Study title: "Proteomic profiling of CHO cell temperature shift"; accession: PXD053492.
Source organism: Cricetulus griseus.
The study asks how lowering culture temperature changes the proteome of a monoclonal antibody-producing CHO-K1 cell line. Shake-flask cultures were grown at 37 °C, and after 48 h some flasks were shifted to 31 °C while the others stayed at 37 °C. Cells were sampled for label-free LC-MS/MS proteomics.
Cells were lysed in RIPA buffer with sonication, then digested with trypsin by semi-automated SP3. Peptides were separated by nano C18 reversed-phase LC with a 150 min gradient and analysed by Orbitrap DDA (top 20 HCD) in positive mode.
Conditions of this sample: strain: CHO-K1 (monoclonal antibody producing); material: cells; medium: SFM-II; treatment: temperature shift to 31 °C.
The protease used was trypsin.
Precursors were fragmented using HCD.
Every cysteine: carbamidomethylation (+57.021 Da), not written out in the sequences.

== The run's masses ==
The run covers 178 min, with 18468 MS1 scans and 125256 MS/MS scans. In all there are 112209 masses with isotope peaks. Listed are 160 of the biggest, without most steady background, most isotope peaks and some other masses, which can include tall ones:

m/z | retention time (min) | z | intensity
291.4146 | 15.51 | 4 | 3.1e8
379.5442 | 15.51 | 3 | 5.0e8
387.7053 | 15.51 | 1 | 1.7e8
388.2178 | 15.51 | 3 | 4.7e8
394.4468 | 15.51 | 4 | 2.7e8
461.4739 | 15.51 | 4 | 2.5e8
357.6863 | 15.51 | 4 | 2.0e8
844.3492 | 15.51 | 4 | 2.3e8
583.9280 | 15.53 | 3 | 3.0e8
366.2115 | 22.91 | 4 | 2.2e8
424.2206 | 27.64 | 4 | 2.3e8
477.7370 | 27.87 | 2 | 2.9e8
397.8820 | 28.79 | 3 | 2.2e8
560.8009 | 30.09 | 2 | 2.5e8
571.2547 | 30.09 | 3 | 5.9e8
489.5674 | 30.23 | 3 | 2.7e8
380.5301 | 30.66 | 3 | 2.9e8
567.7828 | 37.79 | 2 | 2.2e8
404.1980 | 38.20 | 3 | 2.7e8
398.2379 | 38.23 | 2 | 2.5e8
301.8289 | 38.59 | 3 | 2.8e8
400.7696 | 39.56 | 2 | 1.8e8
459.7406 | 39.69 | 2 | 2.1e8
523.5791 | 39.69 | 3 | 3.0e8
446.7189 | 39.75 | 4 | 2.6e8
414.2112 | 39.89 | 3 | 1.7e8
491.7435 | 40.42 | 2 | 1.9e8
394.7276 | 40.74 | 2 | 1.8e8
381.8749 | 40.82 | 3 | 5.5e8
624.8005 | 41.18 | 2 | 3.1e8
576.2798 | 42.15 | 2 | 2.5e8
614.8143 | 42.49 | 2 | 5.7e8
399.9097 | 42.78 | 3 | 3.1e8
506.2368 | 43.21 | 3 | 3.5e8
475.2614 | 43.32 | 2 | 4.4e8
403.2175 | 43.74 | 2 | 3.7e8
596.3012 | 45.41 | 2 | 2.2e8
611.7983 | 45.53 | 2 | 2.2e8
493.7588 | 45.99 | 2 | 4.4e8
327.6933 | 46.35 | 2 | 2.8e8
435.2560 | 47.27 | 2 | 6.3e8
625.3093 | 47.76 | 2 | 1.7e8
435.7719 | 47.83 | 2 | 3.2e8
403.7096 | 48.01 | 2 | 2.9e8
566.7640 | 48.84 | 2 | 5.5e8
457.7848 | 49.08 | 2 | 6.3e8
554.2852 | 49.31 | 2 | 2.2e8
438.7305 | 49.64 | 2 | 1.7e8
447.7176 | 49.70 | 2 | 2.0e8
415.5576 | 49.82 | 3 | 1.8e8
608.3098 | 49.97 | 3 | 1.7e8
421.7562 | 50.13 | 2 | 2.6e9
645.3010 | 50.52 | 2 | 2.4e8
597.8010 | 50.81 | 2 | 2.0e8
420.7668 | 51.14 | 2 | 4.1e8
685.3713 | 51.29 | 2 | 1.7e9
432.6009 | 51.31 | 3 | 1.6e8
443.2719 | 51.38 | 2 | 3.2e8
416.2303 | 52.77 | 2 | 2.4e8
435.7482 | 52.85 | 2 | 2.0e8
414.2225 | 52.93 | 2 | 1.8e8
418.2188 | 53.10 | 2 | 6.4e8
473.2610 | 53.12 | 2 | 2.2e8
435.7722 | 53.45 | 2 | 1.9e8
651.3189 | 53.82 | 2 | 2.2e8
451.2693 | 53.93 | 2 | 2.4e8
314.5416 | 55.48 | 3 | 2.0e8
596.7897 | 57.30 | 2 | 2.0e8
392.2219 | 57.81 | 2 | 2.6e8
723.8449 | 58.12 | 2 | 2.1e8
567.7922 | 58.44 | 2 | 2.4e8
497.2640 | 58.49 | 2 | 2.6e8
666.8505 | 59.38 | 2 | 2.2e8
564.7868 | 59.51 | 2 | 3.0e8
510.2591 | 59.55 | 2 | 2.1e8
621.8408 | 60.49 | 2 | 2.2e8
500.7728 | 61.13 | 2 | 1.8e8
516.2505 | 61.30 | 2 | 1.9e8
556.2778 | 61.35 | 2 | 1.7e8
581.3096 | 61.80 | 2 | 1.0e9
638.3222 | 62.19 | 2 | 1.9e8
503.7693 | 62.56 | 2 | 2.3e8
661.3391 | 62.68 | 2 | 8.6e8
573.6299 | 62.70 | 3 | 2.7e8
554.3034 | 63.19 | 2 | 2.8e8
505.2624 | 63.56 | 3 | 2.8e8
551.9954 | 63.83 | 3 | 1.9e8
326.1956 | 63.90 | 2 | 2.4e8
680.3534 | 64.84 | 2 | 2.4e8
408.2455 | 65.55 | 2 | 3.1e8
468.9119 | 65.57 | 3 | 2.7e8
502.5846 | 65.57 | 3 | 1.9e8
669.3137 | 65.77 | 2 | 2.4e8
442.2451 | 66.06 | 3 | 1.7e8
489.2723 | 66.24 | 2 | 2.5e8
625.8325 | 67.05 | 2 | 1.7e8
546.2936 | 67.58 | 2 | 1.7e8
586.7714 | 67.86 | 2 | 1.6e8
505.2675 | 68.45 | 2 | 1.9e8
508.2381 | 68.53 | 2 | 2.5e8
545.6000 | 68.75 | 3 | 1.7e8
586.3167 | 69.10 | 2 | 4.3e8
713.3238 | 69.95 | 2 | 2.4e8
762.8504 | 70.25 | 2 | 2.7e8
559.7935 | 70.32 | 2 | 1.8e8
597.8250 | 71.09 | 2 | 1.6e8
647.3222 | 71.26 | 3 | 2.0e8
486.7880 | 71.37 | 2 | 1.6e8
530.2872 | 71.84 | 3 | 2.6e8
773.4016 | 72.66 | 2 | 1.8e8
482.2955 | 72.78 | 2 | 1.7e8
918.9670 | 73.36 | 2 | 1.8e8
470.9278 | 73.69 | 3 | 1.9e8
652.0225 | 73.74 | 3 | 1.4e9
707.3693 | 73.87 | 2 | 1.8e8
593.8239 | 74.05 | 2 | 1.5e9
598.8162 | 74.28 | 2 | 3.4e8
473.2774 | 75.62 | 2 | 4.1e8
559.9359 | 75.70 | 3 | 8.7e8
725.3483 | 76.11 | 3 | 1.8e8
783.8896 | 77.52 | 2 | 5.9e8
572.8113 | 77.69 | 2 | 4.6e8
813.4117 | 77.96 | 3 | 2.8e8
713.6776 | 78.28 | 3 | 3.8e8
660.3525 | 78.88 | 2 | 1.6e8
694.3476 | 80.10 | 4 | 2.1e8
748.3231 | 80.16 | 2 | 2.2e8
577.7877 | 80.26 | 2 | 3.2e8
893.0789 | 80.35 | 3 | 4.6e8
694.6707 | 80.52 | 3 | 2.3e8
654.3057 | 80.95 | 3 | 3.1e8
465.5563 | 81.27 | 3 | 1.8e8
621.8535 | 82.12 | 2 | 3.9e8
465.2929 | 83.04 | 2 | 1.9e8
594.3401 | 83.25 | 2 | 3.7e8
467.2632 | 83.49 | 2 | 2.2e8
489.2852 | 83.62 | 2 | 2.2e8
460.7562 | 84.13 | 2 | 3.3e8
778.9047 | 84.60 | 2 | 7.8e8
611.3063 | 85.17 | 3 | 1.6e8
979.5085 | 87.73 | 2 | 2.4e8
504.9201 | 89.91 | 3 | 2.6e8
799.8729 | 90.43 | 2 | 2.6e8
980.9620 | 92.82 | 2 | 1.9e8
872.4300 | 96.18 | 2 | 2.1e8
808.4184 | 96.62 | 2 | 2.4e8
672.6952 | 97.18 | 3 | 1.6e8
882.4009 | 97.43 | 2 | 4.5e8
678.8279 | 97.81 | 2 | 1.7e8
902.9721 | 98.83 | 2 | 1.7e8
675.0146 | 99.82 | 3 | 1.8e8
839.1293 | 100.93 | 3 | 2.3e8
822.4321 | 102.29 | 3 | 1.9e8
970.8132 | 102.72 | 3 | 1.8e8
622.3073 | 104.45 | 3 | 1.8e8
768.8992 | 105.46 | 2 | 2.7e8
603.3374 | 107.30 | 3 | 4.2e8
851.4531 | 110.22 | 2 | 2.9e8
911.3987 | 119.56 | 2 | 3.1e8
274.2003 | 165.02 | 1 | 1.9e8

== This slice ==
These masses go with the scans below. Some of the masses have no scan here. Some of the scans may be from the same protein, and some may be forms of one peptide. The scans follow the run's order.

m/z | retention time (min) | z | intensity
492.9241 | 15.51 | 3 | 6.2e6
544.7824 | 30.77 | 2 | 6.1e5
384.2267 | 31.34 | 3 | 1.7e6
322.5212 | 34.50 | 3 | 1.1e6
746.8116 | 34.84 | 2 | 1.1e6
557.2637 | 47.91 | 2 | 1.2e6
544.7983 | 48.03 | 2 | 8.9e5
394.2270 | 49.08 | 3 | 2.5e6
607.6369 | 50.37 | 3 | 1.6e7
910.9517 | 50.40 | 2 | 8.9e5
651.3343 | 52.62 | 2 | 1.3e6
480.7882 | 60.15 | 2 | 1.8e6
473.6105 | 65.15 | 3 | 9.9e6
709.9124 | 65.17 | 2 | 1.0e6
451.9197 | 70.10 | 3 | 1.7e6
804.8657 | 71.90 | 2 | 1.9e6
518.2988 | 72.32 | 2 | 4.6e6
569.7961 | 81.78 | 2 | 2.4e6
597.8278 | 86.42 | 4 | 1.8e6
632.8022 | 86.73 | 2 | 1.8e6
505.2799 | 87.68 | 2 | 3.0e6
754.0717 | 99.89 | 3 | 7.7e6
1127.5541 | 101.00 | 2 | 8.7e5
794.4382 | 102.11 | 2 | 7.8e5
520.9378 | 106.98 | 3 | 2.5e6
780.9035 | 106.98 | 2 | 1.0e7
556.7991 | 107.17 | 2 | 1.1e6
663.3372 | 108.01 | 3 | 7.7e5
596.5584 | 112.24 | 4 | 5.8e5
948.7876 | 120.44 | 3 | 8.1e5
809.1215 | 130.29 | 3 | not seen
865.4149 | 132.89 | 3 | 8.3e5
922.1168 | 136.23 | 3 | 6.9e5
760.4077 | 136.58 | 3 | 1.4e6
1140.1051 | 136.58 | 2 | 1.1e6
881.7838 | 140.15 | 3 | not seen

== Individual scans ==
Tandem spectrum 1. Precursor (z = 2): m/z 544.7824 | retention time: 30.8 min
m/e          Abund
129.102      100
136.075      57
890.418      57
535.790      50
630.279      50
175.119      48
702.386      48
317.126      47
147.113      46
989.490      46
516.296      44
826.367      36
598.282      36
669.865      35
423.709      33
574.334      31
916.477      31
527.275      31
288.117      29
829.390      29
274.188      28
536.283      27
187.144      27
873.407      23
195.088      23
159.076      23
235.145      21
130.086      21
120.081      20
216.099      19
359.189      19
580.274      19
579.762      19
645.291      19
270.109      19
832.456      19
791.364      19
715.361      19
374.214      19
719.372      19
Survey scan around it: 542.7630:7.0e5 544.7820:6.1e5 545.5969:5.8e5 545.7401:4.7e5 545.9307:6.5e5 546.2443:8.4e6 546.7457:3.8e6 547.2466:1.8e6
Ions assigned: y1 at 175.119 | y3 at 374.214 | y5 at 574.334 | y6 at 702.386 | y8 at 916.477 | b3 at 288.117 | b7 at 715.361 | b3-H2O at 270.109 | b6-H2O at 598.282 | precursor-H2O++ at 535.790 | precursor-NH3++ at 536.283
Best match: ATDVQTVAQR
Confidence: 0.90
From: Proteasome subunit beta (Psmb3, A0A3L7HBQ0)

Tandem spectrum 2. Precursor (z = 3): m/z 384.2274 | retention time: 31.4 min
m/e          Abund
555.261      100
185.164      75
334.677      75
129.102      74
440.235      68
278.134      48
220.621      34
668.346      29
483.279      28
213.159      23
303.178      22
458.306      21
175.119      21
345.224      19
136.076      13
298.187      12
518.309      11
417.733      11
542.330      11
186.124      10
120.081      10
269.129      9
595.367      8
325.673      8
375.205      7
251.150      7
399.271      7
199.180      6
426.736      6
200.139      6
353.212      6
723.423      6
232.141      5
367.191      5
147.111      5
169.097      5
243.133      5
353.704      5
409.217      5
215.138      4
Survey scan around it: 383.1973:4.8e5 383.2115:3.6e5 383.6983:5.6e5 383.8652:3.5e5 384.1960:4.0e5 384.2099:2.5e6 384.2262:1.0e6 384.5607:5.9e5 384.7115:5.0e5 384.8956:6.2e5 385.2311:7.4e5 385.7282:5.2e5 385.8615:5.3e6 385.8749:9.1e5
Ions assigned: y1 at 175.119 | y2 at 232.141 | y3 at 345.224 | y4 at 458.306 | y5 at 595.367 | y5++ at 298.187 | y6 at 723.423 | y7++ at 426.736 | y8++ at 483.279 | b2 at 186.124 | y6-NH3++ at 353.704 | y7-H2O++ at 417.733 | b2-NH3 at 169.097
Best match: GKLEQHLIGR
Confidence: 0.99
From: Elongation factor-like GTPase 1 (Efl1, A0A9J7FRL8)

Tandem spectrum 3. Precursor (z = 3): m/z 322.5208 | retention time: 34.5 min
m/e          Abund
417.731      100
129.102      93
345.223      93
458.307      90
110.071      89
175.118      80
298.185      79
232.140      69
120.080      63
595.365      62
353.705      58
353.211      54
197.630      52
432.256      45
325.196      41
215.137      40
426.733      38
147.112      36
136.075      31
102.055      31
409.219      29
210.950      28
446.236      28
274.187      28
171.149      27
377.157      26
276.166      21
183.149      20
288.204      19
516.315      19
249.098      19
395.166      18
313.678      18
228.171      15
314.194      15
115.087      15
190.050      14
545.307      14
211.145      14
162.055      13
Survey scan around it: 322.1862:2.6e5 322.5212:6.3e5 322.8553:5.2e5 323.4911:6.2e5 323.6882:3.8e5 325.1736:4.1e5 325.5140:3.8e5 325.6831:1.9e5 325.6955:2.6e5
Compared with scan 2, this peptide measures about 185.12 Da lighter. Shared peaks include scan 2's y1, y2, y3, y4, y5, y5++ and y7++.
Ions assigned: y1 at 175.118 | y2 at 232.140 | y3 at 345.223 | y4 at 458.307 | y5 at 595.365 | y5++ at 298.185 | y7++ at 426.733 | y6-NH3++ at 353.705 | y7-H2O++ at 417.731 | a2 at 215.137 | int(EQH-H2O) at 377.157 | int(EQH) at 395.166 | immonium E at 102.055 | immonium H at 110.071
Best match: LEQHLIGR
Confidence: 0.99
From: Elongation factor-like GTPase 1 (Efl1, A0A9J7FRL8)

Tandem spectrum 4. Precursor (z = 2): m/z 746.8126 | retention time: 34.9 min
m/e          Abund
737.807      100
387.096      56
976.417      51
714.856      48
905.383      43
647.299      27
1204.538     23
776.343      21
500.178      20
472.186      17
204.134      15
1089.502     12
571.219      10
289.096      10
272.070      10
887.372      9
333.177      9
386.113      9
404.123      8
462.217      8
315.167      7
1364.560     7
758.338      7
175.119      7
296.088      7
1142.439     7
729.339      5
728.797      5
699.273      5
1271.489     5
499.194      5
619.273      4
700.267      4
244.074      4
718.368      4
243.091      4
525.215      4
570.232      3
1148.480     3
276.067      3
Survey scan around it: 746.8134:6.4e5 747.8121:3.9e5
Ions assigned: y2 at 204.134 | y3 at 333.177 | y4 at 462.217 | y6 at 647.299 | y7 at 776.343 | y8 at 905.383 | y9 at 976.417 | y10 at 1089.502 | y11 at 1204.538 | y12 at 1364.560 | b2 at 289.096 | b3 at 404.123 | y3-H2O at 315.167 | y7-H2O at 758.338 | y8-H2O at 887.372 | b2-NH3 at 272.070 | b3-H2O at 386.113 | b3-NH3 at 387.096 | b4-H2O at 499.194 | b4-NH3 at 500.178 | b5-H2O at 570.232 | b5-NH3 at 571.219 | b6-H2O at 699.273 | b6-NH3 at 700.267 | b10-H2O at 1142.439 | b11-H2O at 1271.489 | precursor-H2O++ at 737.807
Best match: QCDLAEEGQEEGK
Confidence: 0.99
From: Elongation factor-like GTPase 1 (Efl1, A0A9J7FRL8)

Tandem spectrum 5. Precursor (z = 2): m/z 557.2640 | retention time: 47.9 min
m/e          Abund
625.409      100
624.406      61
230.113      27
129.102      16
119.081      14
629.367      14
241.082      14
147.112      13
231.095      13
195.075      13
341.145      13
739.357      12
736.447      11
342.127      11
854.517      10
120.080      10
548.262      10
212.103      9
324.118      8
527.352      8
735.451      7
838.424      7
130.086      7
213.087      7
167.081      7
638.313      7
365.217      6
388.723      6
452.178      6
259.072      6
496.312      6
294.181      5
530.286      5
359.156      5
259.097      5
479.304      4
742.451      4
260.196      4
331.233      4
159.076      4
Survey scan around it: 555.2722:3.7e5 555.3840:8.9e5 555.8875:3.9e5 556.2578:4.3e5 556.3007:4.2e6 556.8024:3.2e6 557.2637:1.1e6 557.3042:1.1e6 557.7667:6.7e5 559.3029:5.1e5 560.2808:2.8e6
Ions assigned: y1 at 147.112 | y5 at 638.313 | y6 at 739.357 | y7 at 838.424 | y1-H2O at 129.102 | y1-NH3 at 130.086 | b2-CH4SO at 212.103 | b2-NH3 at 259.072 | precursor-H2O++ at 548.262 | immonium F at 120.080
Best match: QM(+15.99)VTTDFQK
Confidence: 0.85
Close rivals: anything else 0.15
From: Proteasome subunit beta (Psmb3, A0A3L7HBQ0)

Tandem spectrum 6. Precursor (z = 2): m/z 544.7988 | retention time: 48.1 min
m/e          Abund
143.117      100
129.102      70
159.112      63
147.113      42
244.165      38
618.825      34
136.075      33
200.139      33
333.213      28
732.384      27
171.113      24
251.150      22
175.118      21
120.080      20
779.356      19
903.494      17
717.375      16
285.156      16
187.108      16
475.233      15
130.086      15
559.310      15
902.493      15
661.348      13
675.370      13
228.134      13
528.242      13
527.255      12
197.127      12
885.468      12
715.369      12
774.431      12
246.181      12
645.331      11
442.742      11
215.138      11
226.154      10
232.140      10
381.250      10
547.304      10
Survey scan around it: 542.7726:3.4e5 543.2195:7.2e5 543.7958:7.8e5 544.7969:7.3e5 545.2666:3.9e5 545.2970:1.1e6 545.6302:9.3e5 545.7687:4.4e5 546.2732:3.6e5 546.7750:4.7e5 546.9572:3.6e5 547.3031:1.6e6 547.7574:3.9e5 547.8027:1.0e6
Ions assigned: y1 at 147.113 | y5 at 547.304 | y6 at 661.348 | y7 at 774.431 | y8 at 902.493 | b2 at 187.108 | y1-H2O at 129.102 | y1-NH3 at 130.086 | y8-NH3 at 885.468 | y8-H2O++ at 442.742 | a2 at 159.112 | int(LNG) at 285.156 | y8 isotope at 903.494
Best match: SVQLNGETLK
Confidence: 0.99
From: Heparanase (H671_1g3208, A0A061ILY5)

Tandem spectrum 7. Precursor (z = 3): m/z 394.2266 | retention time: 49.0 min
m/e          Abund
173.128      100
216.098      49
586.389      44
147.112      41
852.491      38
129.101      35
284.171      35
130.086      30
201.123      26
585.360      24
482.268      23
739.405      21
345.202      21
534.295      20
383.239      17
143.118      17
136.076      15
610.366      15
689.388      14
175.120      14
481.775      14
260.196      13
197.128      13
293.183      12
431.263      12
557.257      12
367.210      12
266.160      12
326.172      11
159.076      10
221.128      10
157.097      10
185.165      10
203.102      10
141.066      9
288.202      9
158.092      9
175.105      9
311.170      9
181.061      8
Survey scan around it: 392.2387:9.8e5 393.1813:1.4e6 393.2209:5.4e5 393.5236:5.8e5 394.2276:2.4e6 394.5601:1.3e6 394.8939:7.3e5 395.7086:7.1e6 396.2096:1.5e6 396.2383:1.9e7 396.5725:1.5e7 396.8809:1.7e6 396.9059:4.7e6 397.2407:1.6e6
Ions assigned: y1 at 147.112 | y2 at 284.171 | y3 at 383.239 | y5 at 610.366 | y6 at 739.405 | y7 at 852.491 | y9++ at 534.295 | b2 at 201.123 | y1-H2O at 129.101 | y1-NH3 at 130.086 | y2-H2O at 266.160 | y8-H2O++ at 481.775 | y8-NH3++ at 482.268 | b3-H2O at 311.170 | a2 at 173.128 | int(SQ) at 216.098
Best match: ISQLENIVHK
Confidence: 0.99
From: Midasin (Mdn1, A0A9J7FJL6)

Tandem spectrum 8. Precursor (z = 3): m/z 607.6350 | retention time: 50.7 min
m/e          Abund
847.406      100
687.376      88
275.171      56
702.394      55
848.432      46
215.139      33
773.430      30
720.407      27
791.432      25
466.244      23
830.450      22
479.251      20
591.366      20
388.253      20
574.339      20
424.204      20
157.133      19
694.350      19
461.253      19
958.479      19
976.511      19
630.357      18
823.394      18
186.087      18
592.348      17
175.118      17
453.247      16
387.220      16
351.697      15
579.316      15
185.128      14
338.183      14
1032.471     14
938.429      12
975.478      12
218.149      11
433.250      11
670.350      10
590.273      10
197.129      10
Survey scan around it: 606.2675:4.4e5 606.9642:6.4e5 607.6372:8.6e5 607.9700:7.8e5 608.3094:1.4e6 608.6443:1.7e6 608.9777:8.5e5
Ions assigned: y1 at 175.118 | y2 at 338.183 | y3 at 466.244 | y4 at 579.316 | y5 at 694.350 | y6 at 823.394 | y7 at 938.429 | b2 at 185.128 | b6-H2O at 592.348 | b9-H2O++ at 433.250 | a2 at 157.133
Best match: LAAKPEVSSDEDIQYR
Confidence: 0.99
From: Trifunctional enzyme subunit alpha, mitochondrial (Hadha, G3GXQ3)
Likely interfering peptide: EIVHIQAGQCGNQIGAK (3+), giving y2 at 218.149 | y3 at 275.171 | y4 at 388.253 | y6 at 630.357 | y7 at 687.376 | b6 at 720.407 | y8 at 847.406

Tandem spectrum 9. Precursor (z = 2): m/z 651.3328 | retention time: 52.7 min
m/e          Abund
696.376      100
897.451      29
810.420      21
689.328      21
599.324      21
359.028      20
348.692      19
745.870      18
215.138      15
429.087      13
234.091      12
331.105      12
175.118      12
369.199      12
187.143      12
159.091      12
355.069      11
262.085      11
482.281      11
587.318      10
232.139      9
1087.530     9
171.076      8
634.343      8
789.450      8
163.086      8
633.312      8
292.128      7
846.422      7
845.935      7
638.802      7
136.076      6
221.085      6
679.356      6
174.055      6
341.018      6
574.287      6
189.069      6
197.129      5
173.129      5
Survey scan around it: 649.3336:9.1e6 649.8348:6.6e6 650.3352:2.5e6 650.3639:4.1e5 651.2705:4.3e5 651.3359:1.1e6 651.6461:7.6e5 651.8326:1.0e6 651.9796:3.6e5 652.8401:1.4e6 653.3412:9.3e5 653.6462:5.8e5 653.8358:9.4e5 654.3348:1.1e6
Ions assigned: y1 at 175.118 | y6 at 810.420 | y7 at 897.451 | b5-H2O at 587.318
Best match: EKFSLHEQQR
Confidence: 0.90
From: TBC1 domain family member 4 (A0A8C2LH03)

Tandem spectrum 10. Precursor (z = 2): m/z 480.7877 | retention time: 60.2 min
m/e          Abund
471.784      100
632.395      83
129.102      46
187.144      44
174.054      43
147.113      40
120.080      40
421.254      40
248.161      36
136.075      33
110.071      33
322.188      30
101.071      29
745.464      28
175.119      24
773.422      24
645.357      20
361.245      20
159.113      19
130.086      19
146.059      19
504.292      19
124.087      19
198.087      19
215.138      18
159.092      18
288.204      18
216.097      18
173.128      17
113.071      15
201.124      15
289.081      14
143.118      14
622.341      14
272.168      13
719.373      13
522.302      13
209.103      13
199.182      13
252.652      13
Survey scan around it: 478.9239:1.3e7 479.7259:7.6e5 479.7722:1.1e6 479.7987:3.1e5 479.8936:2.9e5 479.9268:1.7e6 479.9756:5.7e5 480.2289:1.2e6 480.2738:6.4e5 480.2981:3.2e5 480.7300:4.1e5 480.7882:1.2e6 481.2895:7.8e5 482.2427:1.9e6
Ions assigned: y1 at 147.113 | y2 at 248.161 | y3 at 361.245 | y6 at 632.395 | b2 at 216.097 | y1-H2O at 129.102 | y1-NH3 at 130.086 | b2-H2O at 198.087 | a1 at 101.071 | precursor-H2O++ at 471.784
Best match: QSIGTLLTK
Confidence: 0.99
From: Sister chromatid cohesion protein DCC1 (LOC118237659, A0A9J7GJK9)

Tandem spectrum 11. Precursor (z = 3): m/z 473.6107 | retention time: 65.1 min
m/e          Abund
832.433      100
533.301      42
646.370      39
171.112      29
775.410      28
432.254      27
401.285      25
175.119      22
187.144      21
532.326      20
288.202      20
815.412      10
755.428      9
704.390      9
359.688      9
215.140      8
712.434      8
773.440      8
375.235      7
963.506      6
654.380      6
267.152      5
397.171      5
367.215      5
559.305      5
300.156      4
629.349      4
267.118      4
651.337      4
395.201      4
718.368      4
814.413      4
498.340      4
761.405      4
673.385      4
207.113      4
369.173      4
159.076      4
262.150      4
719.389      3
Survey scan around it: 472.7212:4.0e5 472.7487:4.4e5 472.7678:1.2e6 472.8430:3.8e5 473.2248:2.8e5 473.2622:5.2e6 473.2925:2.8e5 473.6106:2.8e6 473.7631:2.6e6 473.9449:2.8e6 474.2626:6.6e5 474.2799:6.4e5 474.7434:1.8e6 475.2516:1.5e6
Ions assigned: y1 at 175.119 | y2 at 262.150 | y3 at 375.235 | y4 at 432.254 | y5 at 533.301 | y5++ at 267.152 | y9 at 963.506 | b2 at 215.140 | b7 at 773.440 | b6-H2O at 654.380 | b7-H2O at 755.428 | a2 at 187.144
Best match: TLLKDTTLTGLSR
Confidence: 0.99
From: Trifunctional enzyme subunit alpha, mitochondrial (Hadha, G3GXQ3)
Likely interfering peptide: LGENMILR (2+), giving b2 at 171.112 | y2 at 288.202 | b3 at 300.156 | y3 at 401.285 | y4 at 532.326 | y5 at 646.370 | y6 at 775.410 | y7 at 832.433

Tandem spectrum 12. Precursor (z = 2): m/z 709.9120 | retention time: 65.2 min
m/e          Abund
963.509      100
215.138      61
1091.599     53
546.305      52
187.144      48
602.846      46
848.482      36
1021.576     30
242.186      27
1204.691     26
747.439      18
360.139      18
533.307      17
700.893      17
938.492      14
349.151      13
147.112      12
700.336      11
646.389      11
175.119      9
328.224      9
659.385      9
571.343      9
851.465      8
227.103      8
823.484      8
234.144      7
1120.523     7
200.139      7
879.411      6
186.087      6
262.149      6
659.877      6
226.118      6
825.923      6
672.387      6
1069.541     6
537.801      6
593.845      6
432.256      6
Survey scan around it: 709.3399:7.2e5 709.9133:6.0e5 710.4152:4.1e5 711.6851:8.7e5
Same neutral mass as scan 11, in a different charge state and at about the same time. Recurring here: that scan's b2, y1, y2, y4, y5 and y9.
Ions assigned: y1 at 175.119 | y2 at 262.149 | y4 at 432.256 | y5 at 533.307 | y6 at 646.389 | y7 at 747.439 | y8 at 848.482 | y9 at 963.509 | y10 at 1091.599 | y10++ at 546.305 | y11 at 1204.691 | y11++ at 602.846 | y12++ at 659.385 | b2 at 215.138 | b3 at 328.224 | b5 at 571.343 | b6 at 672.387 | y10-NH3++ at 537.801 | y11-H2O++ at 593.845 | a2 at 187.144 | int(LK) at 242.186
Best match: TLLKDTTLTGLSR
Confidence: 0.99
From: Trifunctional enzyme subunit alpha, mitochondrial (Hadha, G3GXQ3)

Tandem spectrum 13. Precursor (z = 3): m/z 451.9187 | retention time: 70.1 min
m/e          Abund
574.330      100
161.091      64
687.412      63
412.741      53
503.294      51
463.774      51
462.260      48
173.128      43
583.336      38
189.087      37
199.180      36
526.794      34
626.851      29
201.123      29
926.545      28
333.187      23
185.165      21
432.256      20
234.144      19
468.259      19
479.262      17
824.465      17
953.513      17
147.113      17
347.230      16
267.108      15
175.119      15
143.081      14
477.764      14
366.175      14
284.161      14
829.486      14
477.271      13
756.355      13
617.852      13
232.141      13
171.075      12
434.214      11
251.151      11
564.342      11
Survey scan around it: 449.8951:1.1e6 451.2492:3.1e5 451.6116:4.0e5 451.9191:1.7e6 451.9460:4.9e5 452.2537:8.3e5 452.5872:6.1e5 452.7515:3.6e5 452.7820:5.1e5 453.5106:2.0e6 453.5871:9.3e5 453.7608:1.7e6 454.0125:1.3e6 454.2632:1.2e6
Ions assigned: y1 at 175.119 | y2 at 232.141 | y3 at 333.187 | y4 at 432.256 | y5 at 503.294 | y6 at 574.330 | y7 at 687.412 | y8 at 824.465 | y8++ at 412.741 | y9 at 953.513 | y10++ at 526.794 | y11++ at 583.336 | y12++ at 626.851 | b2 at 189.087 | y9-H2O++ at 468.259 | y12-H2O++ at 617.852 | b2-H2O at 171.075 | b3-H2O at 284.161 | a2 at 161.091 | int(AA) at 143.081 | int(SL-CO) at 173.128 | int(SL) at 201.123 | int(HL) at 251.151 | int(EH) at 267.108 | int(VEH) at 366.175 | int(LVEH) at 479.262
Best match: TSLVEHLAAVTGR
Confidence: 0.99
From: Midasin (Mdn1, A0A9J7FJL6)

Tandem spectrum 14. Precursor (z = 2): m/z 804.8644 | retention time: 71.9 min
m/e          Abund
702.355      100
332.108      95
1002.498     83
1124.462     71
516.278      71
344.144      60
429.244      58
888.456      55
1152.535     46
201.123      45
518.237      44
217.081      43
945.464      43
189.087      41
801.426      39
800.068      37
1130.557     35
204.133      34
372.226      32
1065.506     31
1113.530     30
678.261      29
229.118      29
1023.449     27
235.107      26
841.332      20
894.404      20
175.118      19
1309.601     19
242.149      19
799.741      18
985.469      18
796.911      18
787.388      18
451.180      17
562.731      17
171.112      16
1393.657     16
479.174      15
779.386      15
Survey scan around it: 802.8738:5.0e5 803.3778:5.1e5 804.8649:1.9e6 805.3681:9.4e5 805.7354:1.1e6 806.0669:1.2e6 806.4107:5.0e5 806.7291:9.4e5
Ions assigned: y2 at 204.133 | y4 at 372.226 | y5 at 429.244 | y6 at 516.278 | y7 at 702.355 | y8 at 801.426 | y9 at 888.456 | y10 at 1002.498 | y11 at 1130.557 | b2 at 217.081 | b3 at 332.108 | b4 at 479.174 | y10-NH3 at 985.469 | y11-NH3 at 1113.530 | a2 at 189.087 | a4 at 451.180
Best match: SEDFQNSVWSGPAGK
Confidence: 0.99
From: Elongation factor-like GTPase 1 (Efl1, A0A9J7FRL8)

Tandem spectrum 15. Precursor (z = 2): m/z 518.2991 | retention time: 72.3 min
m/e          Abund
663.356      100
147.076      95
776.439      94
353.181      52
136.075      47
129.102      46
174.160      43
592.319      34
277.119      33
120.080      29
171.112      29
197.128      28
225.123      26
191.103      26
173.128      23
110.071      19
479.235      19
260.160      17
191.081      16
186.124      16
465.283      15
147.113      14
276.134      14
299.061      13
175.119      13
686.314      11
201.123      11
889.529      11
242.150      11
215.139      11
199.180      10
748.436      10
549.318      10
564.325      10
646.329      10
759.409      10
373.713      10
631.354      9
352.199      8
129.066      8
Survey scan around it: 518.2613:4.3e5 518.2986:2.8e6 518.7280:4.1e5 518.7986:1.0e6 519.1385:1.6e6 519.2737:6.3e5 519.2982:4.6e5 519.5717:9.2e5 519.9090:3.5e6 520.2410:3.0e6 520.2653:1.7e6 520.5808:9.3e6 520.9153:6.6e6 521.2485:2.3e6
Ions assigned: y2 at 147.076 | y3 at 260.160 | b4 at 479.235 | b5 at 592.319 | b6 at 663.356 | b7 at 776.439 | b8 at 889.529 | y2-H2O at 129.066 | y3-H2O at 242.150 | b6-NH3 at 646.329 | b7-NH3 at 759.409 | a2 at 186.124 | a5 at 564.325 | int(LG) at 171.112 | immonium H at 110.071
Best match: NVQHLAILGA
Confidence: 0.99
From: Trifunctional enzyme subunit alpha, mitochondrial (Hadha, G3GXQ3)

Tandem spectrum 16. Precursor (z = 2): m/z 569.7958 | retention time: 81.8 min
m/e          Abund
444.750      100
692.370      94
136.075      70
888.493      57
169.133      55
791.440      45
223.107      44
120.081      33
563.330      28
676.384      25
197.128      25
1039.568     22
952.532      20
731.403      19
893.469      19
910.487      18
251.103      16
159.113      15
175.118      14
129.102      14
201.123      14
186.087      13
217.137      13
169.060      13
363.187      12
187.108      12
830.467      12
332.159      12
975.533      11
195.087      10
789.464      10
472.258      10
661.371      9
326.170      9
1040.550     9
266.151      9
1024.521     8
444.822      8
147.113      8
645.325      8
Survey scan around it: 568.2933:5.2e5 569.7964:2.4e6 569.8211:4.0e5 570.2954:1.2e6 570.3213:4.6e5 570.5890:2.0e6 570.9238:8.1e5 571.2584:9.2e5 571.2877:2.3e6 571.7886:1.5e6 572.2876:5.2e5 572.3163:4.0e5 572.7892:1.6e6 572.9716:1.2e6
Ions assigned: y1 at 175.118 | y4 at 563.330 | y5 at 692.370 | y6 at 791.440 | y7 at 888.493 | y7++ at 444.750 | y8 at 975.533 | b2 at 251.103 | a2 at 223.107 | int(PV-CO) at 169.133 | int(PV) at 197.128 | int(PVE) at 326.170 | immonium F at 120.081 | immonium Y at 136.075
Best match: YSPVEFLQR
Confidence: 0.99
From: Elongation factor-like GTPase 1 (Efl1, A0A9J7FRL8)
Likely interfering peptide: VSYLTLVTDK (2+), giving y1 at 147.113 | b2 at 187.108 | y3 at 363.187 | y6 at 676.384 | y8 at 952.532 | y9 at 1039.568

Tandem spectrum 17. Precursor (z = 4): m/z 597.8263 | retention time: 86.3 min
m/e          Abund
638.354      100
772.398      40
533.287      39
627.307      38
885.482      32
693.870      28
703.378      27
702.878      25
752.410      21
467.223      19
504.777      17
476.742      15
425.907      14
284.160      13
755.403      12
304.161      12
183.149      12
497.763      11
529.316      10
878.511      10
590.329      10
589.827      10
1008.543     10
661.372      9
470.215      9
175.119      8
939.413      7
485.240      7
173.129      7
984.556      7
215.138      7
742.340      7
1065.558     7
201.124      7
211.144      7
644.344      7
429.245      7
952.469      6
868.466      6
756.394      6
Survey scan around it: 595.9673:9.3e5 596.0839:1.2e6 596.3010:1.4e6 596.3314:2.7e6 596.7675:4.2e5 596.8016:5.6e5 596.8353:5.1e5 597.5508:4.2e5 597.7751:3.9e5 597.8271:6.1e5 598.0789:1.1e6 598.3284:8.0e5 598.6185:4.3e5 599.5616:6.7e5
Ions assigned: y1 at 175.119 | y2 at 304.161 | y5 at 627.307 | y6 at 755.403 | y9 at 1008.543 | y9++ at 504.777 | y10 at 1065.558 | y10++ at 533.287 | y11++ at 589.827 | y12++ at 638.354 | y12+++ at 425.907 | y13++ at 702.878 | y14++ at 752.410 | b5 at 529.316 | b6 at 644.344 | b7 at 772.398 | b8 at 885.482 | b9 at 984.556 | y13-H2O++ at 693.870 | b8-NH3 at 868.466 | int(PL-CO) at 183.149 | int(PL) at 211.144 | y11++ isotope at 590.329 | y13++ isotope at 703.378
Best match: KMGLVDQLVEPLGPGVKPPEER
Confidence: 0.99
From: Trifunctional enzyme subunit alpha, mitochondrial (Hadha, G3GXQ3)

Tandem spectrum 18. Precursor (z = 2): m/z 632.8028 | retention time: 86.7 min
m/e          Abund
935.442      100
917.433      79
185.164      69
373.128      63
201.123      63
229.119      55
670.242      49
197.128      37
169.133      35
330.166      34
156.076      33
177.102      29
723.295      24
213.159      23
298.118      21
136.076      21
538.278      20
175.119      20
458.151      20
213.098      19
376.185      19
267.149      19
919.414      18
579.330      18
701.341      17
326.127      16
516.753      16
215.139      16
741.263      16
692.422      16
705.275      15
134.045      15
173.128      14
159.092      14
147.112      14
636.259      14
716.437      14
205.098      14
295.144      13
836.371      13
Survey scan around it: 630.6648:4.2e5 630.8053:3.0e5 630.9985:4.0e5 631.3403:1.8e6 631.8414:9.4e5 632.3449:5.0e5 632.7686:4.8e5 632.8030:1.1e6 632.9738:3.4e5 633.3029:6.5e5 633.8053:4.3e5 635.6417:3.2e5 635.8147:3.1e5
Ions assigned: y1 at 134.045 | y3 at 330.166 | b2 at 213.159 | b5 at 538.278 | b6 at 701.341 | b8 at 935.442 | b9++ at 516.753 | b8-H2O at 917.433 | a2 at 185.164 | int(GMH) at 326.127 | immonium Y at 136.076
Best match: VIGMHYFSPVD
Confidence: 0.99
From: Trifunctional enzyme subunit alpha, mitochondrial (Hadha, G3GXQ3)

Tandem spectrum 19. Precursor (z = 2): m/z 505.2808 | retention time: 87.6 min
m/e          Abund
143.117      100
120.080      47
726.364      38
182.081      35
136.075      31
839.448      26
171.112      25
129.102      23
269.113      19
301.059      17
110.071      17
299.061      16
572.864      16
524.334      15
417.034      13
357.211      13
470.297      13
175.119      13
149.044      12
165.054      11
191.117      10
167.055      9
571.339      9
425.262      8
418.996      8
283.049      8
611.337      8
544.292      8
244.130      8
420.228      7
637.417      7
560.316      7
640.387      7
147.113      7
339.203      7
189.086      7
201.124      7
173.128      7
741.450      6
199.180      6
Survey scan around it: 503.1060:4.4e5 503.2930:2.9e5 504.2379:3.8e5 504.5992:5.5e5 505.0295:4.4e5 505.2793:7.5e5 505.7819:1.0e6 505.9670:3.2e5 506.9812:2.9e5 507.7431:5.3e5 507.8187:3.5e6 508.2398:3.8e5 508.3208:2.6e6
Ions assigned: y1 at 182.081 | y2 at 269.113 | y5 at 611.337 | y6 at 726.364 | y7 at 839.448 | y7++ at 420.228 | b2 at 171.112 | b7 at 741.450 | a2 at 143.117 | int(TS) at 189.086 | int(DK) at 244.130 | int(IDK) at 357.211 | int(LIDK) at 470.297 | immonium Y at 136.075
Best match: GLIDKLTSY
Confidence: 0.99
From: Trifunctional enzyme subunit alpha, mitochondrial (Hadha, G3GXQ3)

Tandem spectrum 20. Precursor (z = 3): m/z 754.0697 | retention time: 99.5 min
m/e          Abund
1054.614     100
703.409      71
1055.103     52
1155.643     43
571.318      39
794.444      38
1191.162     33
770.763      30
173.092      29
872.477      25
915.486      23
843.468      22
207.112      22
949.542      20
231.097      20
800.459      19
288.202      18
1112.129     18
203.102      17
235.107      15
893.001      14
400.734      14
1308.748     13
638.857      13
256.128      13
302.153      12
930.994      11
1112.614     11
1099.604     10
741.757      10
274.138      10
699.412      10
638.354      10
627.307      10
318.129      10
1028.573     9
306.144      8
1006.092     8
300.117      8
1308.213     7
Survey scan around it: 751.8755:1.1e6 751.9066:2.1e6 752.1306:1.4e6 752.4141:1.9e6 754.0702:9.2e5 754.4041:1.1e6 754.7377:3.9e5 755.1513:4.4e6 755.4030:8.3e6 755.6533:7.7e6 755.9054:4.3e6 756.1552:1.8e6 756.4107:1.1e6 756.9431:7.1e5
Ions assigned: y5 at 627.307 | y12++ at 638.354 | b3 at 302.153 | y12++ isotope at 638.857
Best match: MGLVDQLVEPLGPGVKPPEER
Confidence: 0.60
Close rivals: anything else 0.40
From: Trifunctional enzyme subunit alpha, mitochondrial (Hadha, G3GXQ3), if the peptide is right

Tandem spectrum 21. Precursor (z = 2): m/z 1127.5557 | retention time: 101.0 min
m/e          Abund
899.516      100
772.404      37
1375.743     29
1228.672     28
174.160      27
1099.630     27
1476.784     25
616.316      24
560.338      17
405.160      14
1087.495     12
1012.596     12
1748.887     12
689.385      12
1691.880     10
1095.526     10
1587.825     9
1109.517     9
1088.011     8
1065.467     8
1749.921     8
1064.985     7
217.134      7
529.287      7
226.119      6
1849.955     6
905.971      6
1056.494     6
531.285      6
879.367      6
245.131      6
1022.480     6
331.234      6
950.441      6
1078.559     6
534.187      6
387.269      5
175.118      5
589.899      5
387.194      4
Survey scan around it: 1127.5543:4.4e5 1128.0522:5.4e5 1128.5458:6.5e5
Ions assigned: y3 at 331.234 | y5 at 560.338 | y6 at 689.385 | y8 at 899.516 | y9 at 1012.596 | y10 at 1099.630 | y11 at 1228.672 | y12 at 1375.743 | y13 at 1476.784 | y15 at 1691.880 | y16 at 1748.887 | y17 at 1849.955 | b2 at 245.131 | b3 at 405.160 | b8 at 879.367 | y14-NH3 at 1587.825 | a2 at 217.134
Best match: LMCTGSQTFESLPLETQALK
Confidence: 0.99
From: Elongation factor-like GTPase 1 (Efl1, A0A9J7FRL8)

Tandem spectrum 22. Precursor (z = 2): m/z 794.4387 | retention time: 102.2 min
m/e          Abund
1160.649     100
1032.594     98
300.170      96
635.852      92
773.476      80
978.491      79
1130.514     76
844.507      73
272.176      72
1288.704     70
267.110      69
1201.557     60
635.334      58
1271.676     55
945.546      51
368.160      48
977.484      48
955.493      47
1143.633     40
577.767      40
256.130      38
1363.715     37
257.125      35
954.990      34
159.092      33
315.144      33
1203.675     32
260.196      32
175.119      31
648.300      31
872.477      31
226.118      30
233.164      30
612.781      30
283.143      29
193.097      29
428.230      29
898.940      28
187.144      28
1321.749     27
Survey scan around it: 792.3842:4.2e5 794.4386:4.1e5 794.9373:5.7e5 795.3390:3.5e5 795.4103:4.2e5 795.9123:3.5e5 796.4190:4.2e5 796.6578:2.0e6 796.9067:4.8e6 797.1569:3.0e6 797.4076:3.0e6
Ions assigned: y2 at 260.196 | y7 at 773.476 | y8 at 844.507 | y9 at 945.546 | y10 at 1032.594 | y11 at 1160.649 | y12 at 1288.704 | b2 at 300.170 | b3 at 428.230 | y11-NH3 at 1143.633 | y12-NH3 at 1271.676 | y12-H2O++ at 635.852 | a2 at 272.176 | int(QQ) at 257.125 | int(WQ) at 315.144 | immonium W at 159.092
Best match: LWQQSTAGLTELLK
Confidence: 0.99
From: Midasin (Mdn1, A0A9J7FJL6)

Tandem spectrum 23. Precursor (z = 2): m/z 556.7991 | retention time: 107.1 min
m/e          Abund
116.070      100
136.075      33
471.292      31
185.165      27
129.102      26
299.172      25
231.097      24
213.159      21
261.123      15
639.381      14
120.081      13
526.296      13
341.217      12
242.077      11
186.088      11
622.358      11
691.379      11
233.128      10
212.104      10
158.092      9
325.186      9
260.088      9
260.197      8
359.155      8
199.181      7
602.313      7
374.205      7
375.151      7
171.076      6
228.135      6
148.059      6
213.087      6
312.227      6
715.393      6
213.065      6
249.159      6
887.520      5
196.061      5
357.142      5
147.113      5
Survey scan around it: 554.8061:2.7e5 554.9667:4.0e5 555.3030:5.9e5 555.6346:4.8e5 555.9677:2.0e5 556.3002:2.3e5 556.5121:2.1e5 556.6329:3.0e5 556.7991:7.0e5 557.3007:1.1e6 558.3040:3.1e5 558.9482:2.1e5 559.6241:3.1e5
Ions assigned: y1 at 116.070 | y2 at 231.097 | y4 at 375.151 | b2 at 186.088 | b3 at 299.172 | b5 at 526.296 | b6 at 639.381 | y2-H2O at 213.087 | y4-H2O at 357.142 | b6-NH3 at 622.358 | a2 at 158.092 | int(LV-CO) at 185.165 | int(LV) at 213.159 | int(LN) at 228.135 | int(GSD-H2O) at 242.077 | int(GSD) at 260.088 | int(LLN) at 341.217 | int(VGSD) at 359.155
Best match: NALLNLVGSDP
Confidence: 0.99
From: Annexin (LOC100773073, A0A8C2M6L5)

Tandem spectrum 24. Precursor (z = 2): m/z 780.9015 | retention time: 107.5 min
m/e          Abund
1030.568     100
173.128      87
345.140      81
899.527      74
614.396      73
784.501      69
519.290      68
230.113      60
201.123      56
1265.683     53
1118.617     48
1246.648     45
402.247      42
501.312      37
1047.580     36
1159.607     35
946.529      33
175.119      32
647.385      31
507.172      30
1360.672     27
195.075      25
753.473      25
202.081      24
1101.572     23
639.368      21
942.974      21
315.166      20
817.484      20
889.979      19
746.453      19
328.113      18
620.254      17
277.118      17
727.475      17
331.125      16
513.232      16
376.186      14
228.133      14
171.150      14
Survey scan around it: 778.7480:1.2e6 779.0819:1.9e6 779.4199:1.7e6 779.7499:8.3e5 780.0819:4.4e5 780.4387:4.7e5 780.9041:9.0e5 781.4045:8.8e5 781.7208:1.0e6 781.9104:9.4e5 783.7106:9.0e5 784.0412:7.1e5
Ions assigned: y1 at 175.119 | y3 at 402.247 | y4 at 501.312 | y5 at 614.396 | y6 at 727.475 | y7 at 784.501 | y8 at 899.527 | y9 at 1030.568 | y10 at 1159.607 | y11 at 1246.648 | y12 at 1360.672 | b2 at 201.123 | b3 at 315.166 | b5-H2O at 513.232 | a2 at 173.128 | int(NS) at 202.081 | int(LN) at 228.133 | int(NSE) at 331.125
Best match: SLNSEMDGILVNLR
Confidence: 0.99
From: Trifunctional enzyme subunit alpha, mitochondrial (Hadha, G3GXQ3)

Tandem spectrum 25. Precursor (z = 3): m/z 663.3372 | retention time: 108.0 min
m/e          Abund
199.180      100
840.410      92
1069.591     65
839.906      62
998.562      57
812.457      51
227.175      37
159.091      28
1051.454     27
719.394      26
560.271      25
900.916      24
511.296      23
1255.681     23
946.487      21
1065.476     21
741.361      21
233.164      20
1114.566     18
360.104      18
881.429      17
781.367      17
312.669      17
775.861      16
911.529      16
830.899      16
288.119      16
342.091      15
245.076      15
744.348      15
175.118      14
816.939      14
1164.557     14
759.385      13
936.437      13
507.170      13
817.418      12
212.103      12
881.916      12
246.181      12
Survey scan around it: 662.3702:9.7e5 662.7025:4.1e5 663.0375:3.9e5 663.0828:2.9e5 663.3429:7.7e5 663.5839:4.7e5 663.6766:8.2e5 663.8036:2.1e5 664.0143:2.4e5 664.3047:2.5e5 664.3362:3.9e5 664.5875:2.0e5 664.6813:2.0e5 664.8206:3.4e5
Ions assigned: y4 at 511.296 | y7 at 812.457 | y8 at 911.529 | y9 at 998.562 | y10 at 1069.591 | y11 at 1255.681 | y13++ at 759.385 | y15++ at 881.429 | b2 at 227.175 | a2 at 199.180 | int(ED) at 245.076 | int(EDD-H2O) at 342.091 | int(EDD) at 360.104 | int(EDDF) at 507.170 | immonium W at 159.091
Best match: LLEDDFWASVSTLHVQK
Confidence: 0.98
From: Midasin (Mdn1, A0A9J7FJL6)

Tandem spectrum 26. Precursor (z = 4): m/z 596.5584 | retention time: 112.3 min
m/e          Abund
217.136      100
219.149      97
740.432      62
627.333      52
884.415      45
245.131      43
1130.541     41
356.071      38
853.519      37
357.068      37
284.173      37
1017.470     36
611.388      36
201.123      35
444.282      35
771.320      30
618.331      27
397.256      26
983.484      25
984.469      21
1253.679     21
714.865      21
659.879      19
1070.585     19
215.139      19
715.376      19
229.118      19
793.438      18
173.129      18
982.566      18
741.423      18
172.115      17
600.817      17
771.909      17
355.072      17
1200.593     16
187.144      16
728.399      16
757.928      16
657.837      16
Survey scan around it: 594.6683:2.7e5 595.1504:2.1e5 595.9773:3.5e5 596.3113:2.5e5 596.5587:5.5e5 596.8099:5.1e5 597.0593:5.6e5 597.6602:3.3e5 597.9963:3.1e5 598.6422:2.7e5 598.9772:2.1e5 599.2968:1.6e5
Ions assigned: y2 at 284.173 | y3 at 397.256 | y5 at 611.388 | y6 at 740.432 | y7 at 853.519 | y8 at 982.566 | y11 at 1253.679 | y11++ at 627.333 | b8 at 1017.470 | b9 at 1130.541 | y11-H2O++ at 618.331 | a2 at 219.149 | int(TI-CO) at 187.144 | int(VE-CO) at 201.123 | int(TI) at 215.139 | int(VE) at 229.118
Best match: FVELHFDELPSSELETILHK
Confidence: 0.90
From: Midasin (Mdn1, A0A9J7FJL6)

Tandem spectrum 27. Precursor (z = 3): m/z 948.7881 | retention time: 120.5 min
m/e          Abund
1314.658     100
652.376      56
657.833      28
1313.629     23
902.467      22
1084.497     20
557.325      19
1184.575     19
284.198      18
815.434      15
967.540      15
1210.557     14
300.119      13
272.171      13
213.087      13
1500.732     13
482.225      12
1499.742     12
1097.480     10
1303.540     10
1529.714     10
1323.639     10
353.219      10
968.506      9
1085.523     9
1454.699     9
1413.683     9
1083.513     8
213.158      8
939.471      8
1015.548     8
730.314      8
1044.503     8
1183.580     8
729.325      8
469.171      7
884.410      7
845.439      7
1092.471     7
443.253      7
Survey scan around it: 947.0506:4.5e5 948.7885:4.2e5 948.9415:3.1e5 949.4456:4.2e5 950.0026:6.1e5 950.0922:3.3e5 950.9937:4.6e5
Ions assigned: y2 at 272.171 | y6 at 652.376 | y7 at 815.434 | y8 at 902.467 | y9 at 1015.548 | y12 at 1314.658 | y12++ at 657.833 | y23++ at 1184.575 | b7 at 729.325 | b13 at 1303.540 | b15 at 1529.714 | int(PD) at 213.087 | int(PSD) at 300.119
Best match: MDTQGPVSGSMPDLLPSDLSYPSPVPR at M+1
Confidence: 0.90
From: Midasin (Mdn1, A0A9J7FJL6)

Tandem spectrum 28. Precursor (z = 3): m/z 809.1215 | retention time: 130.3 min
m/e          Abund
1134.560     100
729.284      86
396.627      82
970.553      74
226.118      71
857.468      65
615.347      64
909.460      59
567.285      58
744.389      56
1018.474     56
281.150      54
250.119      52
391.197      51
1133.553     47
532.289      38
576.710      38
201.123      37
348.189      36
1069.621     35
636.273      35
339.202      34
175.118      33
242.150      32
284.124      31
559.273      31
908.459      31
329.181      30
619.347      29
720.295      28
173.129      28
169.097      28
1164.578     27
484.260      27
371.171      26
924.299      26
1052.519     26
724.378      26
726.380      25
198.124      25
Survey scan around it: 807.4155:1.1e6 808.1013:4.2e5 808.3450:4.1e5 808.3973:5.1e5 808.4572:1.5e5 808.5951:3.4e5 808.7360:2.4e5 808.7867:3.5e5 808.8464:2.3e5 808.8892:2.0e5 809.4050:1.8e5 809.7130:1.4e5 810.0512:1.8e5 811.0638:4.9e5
Ions assigned: y4 at 348.189 | y7 at 615.347 | y8 at 744.389 | y9 at 857.468 | y10 at 970.553 | y11 at 1069.621 | b2 at 201.123 | b3 at 329.181 | y8-H2O at 726.380 | y13-NH3++ at 619.347 | a2 at 173.129 | int(AVA) at 242.150 | int(EGP) at 284.124
Best match: SLQTLAVAVASQNAVLLEGPIGSGK at M+2
Confidence: 0.90
From: Midasin (Mdn1, A0A9J7FJL6)

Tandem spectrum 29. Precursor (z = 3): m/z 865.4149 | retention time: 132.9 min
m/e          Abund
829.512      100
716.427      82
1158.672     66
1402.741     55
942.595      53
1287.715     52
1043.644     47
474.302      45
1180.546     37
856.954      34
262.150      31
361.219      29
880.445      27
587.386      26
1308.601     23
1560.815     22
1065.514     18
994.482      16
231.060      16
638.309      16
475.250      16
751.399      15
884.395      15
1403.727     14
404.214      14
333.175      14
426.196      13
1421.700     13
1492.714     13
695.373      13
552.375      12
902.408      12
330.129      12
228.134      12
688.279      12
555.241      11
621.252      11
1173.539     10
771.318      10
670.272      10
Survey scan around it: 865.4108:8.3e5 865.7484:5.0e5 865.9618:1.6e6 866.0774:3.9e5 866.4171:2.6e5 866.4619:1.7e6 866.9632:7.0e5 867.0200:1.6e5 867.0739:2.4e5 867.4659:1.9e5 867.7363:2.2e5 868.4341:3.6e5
Ions assigned: y3 at 333.175 | y4 at 404.214 | y5 at 475.250 | y6 at 638.309 | y7 at 751.399 | y9 at 994.482 | y10 at 1065.514 | y11 at 1180.546 | y12 at 1308.601 | y13 at 1421.700 | y14 at 1492.714 | y17++ at 880.445 | b2 at 231.060 | b3 at 330.129 | b6 at 621.252 | b12 at 1173.539
Best match: DDVSGFVDPGLALQDAQDLYAAGEK
Confidence: 0.99
From: Annexin (LOC100773073, A0A8C2M6L5)
Likely interfering peptide: GLGTDEDTLIEILVSR (2+), giving b3 at 228.134 | y2 at 262.150 | y3 at 361.219 | y4 at 474.302 | y5 at 587.386 | b7 at 688.279 | y6 at 716.427 | y7 at 829.512 | b9 at 902.408 | y8 at 942.595 | y9 at 1043.644 | y10 at 1158.672 | y11 at 1287.715 | y12 at 1402.741 | y14 at 1560.815

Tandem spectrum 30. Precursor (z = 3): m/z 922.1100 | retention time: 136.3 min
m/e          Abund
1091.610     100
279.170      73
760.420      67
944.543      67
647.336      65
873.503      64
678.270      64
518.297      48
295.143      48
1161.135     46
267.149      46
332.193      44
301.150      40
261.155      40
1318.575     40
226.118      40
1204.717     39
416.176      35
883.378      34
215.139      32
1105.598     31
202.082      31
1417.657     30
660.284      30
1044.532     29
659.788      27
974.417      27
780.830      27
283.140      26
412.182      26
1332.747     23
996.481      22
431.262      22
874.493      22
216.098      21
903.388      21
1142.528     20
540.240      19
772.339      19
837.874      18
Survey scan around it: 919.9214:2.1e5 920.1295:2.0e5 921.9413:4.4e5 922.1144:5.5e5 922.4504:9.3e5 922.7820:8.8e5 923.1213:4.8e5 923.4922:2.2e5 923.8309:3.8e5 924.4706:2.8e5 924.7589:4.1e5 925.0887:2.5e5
Ions assigned: y2 at 261.155 | y3 at 332.193 | y4 at 431.262 | y5 at 518.297 | y6 at 647.336 | y7 at 760.420 | y8 at 873.503 | y9 at 944.543 | y10 at 1091.610 | y12 at 1332.747 | b2 at 202.082 | b3 at 301.150 | b4 at 416.176 | b6 at 678.270 | b8 at 903.388 | b9 at 974.417 | b3-H2O at 283.140 | int(QS) at 216.098 | int(PQ) at 226.118 | int(DPQA) at 412.182 | int(PQADQ) at 540.240
Best match: NSVDFDPQADQSQQLFALLESVANK
Confidence: 0.90
From: Midasin (Mdn1, A0A9J7FJL6)

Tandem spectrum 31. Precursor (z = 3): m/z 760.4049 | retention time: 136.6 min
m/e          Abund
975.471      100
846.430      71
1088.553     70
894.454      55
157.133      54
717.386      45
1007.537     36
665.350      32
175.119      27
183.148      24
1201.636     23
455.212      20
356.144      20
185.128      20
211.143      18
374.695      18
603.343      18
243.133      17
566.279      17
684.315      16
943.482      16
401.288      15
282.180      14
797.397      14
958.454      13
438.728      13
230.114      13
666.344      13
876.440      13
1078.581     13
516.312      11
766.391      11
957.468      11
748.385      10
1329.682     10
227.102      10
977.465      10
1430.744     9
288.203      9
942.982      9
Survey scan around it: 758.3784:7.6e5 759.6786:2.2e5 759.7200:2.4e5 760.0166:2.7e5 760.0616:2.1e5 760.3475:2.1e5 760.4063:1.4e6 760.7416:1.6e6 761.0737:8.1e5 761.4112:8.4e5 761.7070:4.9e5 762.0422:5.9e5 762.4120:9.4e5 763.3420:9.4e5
Ions assigned: y1 at 175.119 | y2 at 288.203 | y3 at 401.288 | y4 at 516.312 | y5 at 603.343 | y6 at 717.386 | y7 at 846.430 | y8 at 975.471 | y9 at 1088.553 | y10 at 1201.636 | y11 at 1329.682 | y11++ at 665.350 | y12 at 1430.744 | y15++ at 894.454 | y16++ at 942.982 | b2 at 185.128 | b3 at 282.180 | b10 at 1078.581 | y8-H2O at 957.468 | y8-NH3 at 958.454 | a2 at 157.133 | int(IP-CO) at 183.148 | int(IP) at 211.143 | int(PE) at 227.102 | int(TQ) at 230.114 | int(LE) at 243.133 | int(PEE) at 356.144 | int(PEEV) at 455.212 | int(PLPEE) at 566.279 | int(PEEVTQ) at 684.315 | y16++ isotope at 943.482
Best match: AIPLPEEVTQILEENSDLIR
Confidence: 0.99
From: Elongation factor-like GTPase 1 (Efl1, A0A9J7FRL8)

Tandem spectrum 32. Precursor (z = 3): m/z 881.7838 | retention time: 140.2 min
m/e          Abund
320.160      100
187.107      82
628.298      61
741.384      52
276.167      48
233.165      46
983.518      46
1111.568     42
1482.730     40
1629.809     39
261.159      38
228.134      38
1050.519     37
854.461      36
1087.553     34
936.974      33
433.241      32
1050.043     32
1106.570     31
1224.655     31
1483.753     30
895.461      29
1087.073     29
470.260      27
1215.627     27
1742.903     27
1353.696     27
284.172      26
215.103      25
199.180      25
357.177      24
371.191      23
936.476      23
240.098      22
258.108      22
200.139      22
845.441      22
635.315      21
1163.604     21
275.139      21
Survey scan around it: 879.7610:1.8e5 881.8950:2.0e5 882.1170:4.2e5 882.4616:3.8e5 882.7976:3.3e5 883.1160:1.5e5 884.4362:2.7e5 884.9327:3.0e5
Ions assigned: y2 at 276.167 | y5 at 635.315 | y7 at 895.461 | b2 at 215.103 | a2 at 187.107
Best match: DVEQLEQLIESHDVIFLLMDTR
Confidence: 0.60
Close rivals: anything else 0.40
From: Ubiquitin-like modifier-activating enzyme ATG7 (LOC100754902, A0A8C2MDS4), if the peptide is right
Likely interfering peptide: TAFLLNIELFEELQELLTQDHK (3+), giving y2 at 284.172 | b3 at 320.160 | b4 at 433.241 | y6 at 741.384 | y8 at 983.518 | y9 at 1111.568 | y10 at 1224.655 | y11 at 1353.696 | y13 at 1629.809 | y14 at 1742.903

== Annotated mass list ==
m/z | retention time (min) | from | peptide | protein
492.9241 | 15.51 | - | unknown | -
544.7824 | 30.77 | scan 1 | ATDVQTVAQR | Psmb3
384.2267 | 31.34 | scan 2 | GKLEQHLIGR | Efl1
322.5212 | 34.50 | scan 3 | LEQHLIGR | Efl1
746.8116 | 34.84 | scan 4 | QCDLAEEGQEEGK | Efl1
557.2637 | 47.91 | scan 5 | QM(+15.99)VTTDFQK | Psmb3
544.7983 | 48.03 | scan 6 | SVQLNGETLK | Heparanase (A0A061ILY5)
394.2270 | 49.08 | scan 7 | ISQLENIVHK | Mdn1
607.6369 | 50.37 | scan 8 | LAAKPEVSSDEDIQYR | Hadha
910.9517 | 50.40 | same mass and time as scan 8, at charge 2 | LAAKPEVSSDEDIQYR | Hadha
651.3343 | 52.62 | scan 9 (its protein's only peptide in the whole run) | EKFSLHEQQR | TBC1 domain family member 4 (A0A8C2LH03) (rests on one peptide)
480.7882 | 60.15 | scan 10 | QSIGTLLTK | Sister chromatid cohesion protein DCC1 (A0A9J7GJK9)
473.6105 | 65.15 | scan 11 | TLLKDTTLTGLSR | Hadha
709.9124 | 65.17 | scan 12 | TLLKDTTLTGLSR | Hadha
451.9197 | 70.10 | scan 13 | TSLVEHLAAVTGR | Mdn1
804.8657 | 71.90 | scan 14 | SEDFQNSVWSGPAGK | Efl1
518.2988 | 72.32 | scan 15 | NVQHLAILGA | Hadha
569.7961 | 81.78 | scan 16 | YSPVEFLQR | Efl1
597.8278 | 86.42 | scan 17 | KMGLVDQLVEPLGPGVKPPEER | Hadha
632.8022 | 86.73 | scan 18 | VIGMHYFSPVD | Hadha
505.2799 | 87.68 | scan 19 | GLIDKLTSY | Hadha
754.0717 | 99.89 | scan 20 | MGLVDQLVEPLGPGVKPPEER (uncertain) | Hadha, if the peptide is right
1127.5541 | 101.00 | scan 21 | LMCTGSQTFESLPLETQALK | Efl1
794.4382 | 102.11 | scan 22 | LWQQSTAGLTELLK | Mdn1
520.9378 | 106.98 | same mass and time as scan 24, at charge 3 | SLNSEMDGILVNLR | Hadha
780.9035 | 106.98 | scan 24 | SLNSEMDGILVNLR | Hadha
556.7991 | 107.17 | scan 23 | NALLNLVGSDP | Annexin (A0A8C2M6L5)
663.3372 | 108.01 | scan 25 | LLEDDFWASVSTLHVQK | Mdn1
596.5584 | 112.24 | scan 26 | FVELHFDELPSSELETILHK | Mdn1
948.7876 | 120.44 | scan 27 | MDTQGPVSGSMPDLLPSDLSYPSPVPR at M+1 | Mdn1
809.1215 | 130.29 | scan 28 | SLQTLAVAVASQNAVLLEGPIGSGK at M+2 | Mdn1
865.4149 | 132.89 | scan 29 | DDVSGFVDPGLALQDAQDLYAAGEK | Annexin (A0A8C2M6L5)
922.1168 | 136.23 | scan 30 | NSVDFDPQADQSQQLFALLESVANK | Mdn1
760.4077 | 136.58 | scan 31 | AIPLPEEVTQILEENSDLIR | Efl1
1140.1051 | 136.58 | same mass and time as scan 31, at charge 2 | AIPLPEEVTQILEENSDLIR | Efl1
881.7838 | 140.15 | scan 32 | DVEQLEQLIESHDVIFLLMDTR (uncertain) | Ubiquitin-like modifier-activating enzyme ATG7 (A0A8C2MDS4), if the peptide is right

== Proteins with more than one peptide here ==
- Scans 1 and 5: 2 peptides of Proteasome subunit beta (Psmb3, A0A3L7HBQ0). These scans cover residues 33-41 and 57-66 of its 205 residues.
- Scans 2, 3, 4, 14, 16, 21 and 31: 7 peptides of Elongation factor-like GTPase 1 (Efl1, A0A9J7FRL8). These scans cover residues 377-396, 529-537, 755-774, 805-814, 840-854 and 915-927 of its 1127 residues.
- Scans 7, 13, 22, 25, 26, 27, 28 and 30: 8 peptides of Midasin (Mdn1, A0A9J7FJL6). These scans cover residues 311-348, 1212-1231, 2605-2629, 3293-3302, 4330-4356, 4371-4384 and 4552-4568 of its 5586 residues.
- Scans 8, 11, 12, 15, 17, 18, 19 and 24: 7 peptides of Trifunctional enzyme subunit alpha, mitochondrial (Hadha, G3GXQ3). These scans cover residues 214-235, 263-271, 360-369, 387-399, 494-504 and 647-676 of its 763 residues. Scan 20 may belong here too.
- Scans 23 and 29: 2 peptides of Annexin (LOC100773073, A0A8C2M6L5). These scans cover residues 168-192 and 317-327 of its 327 residues.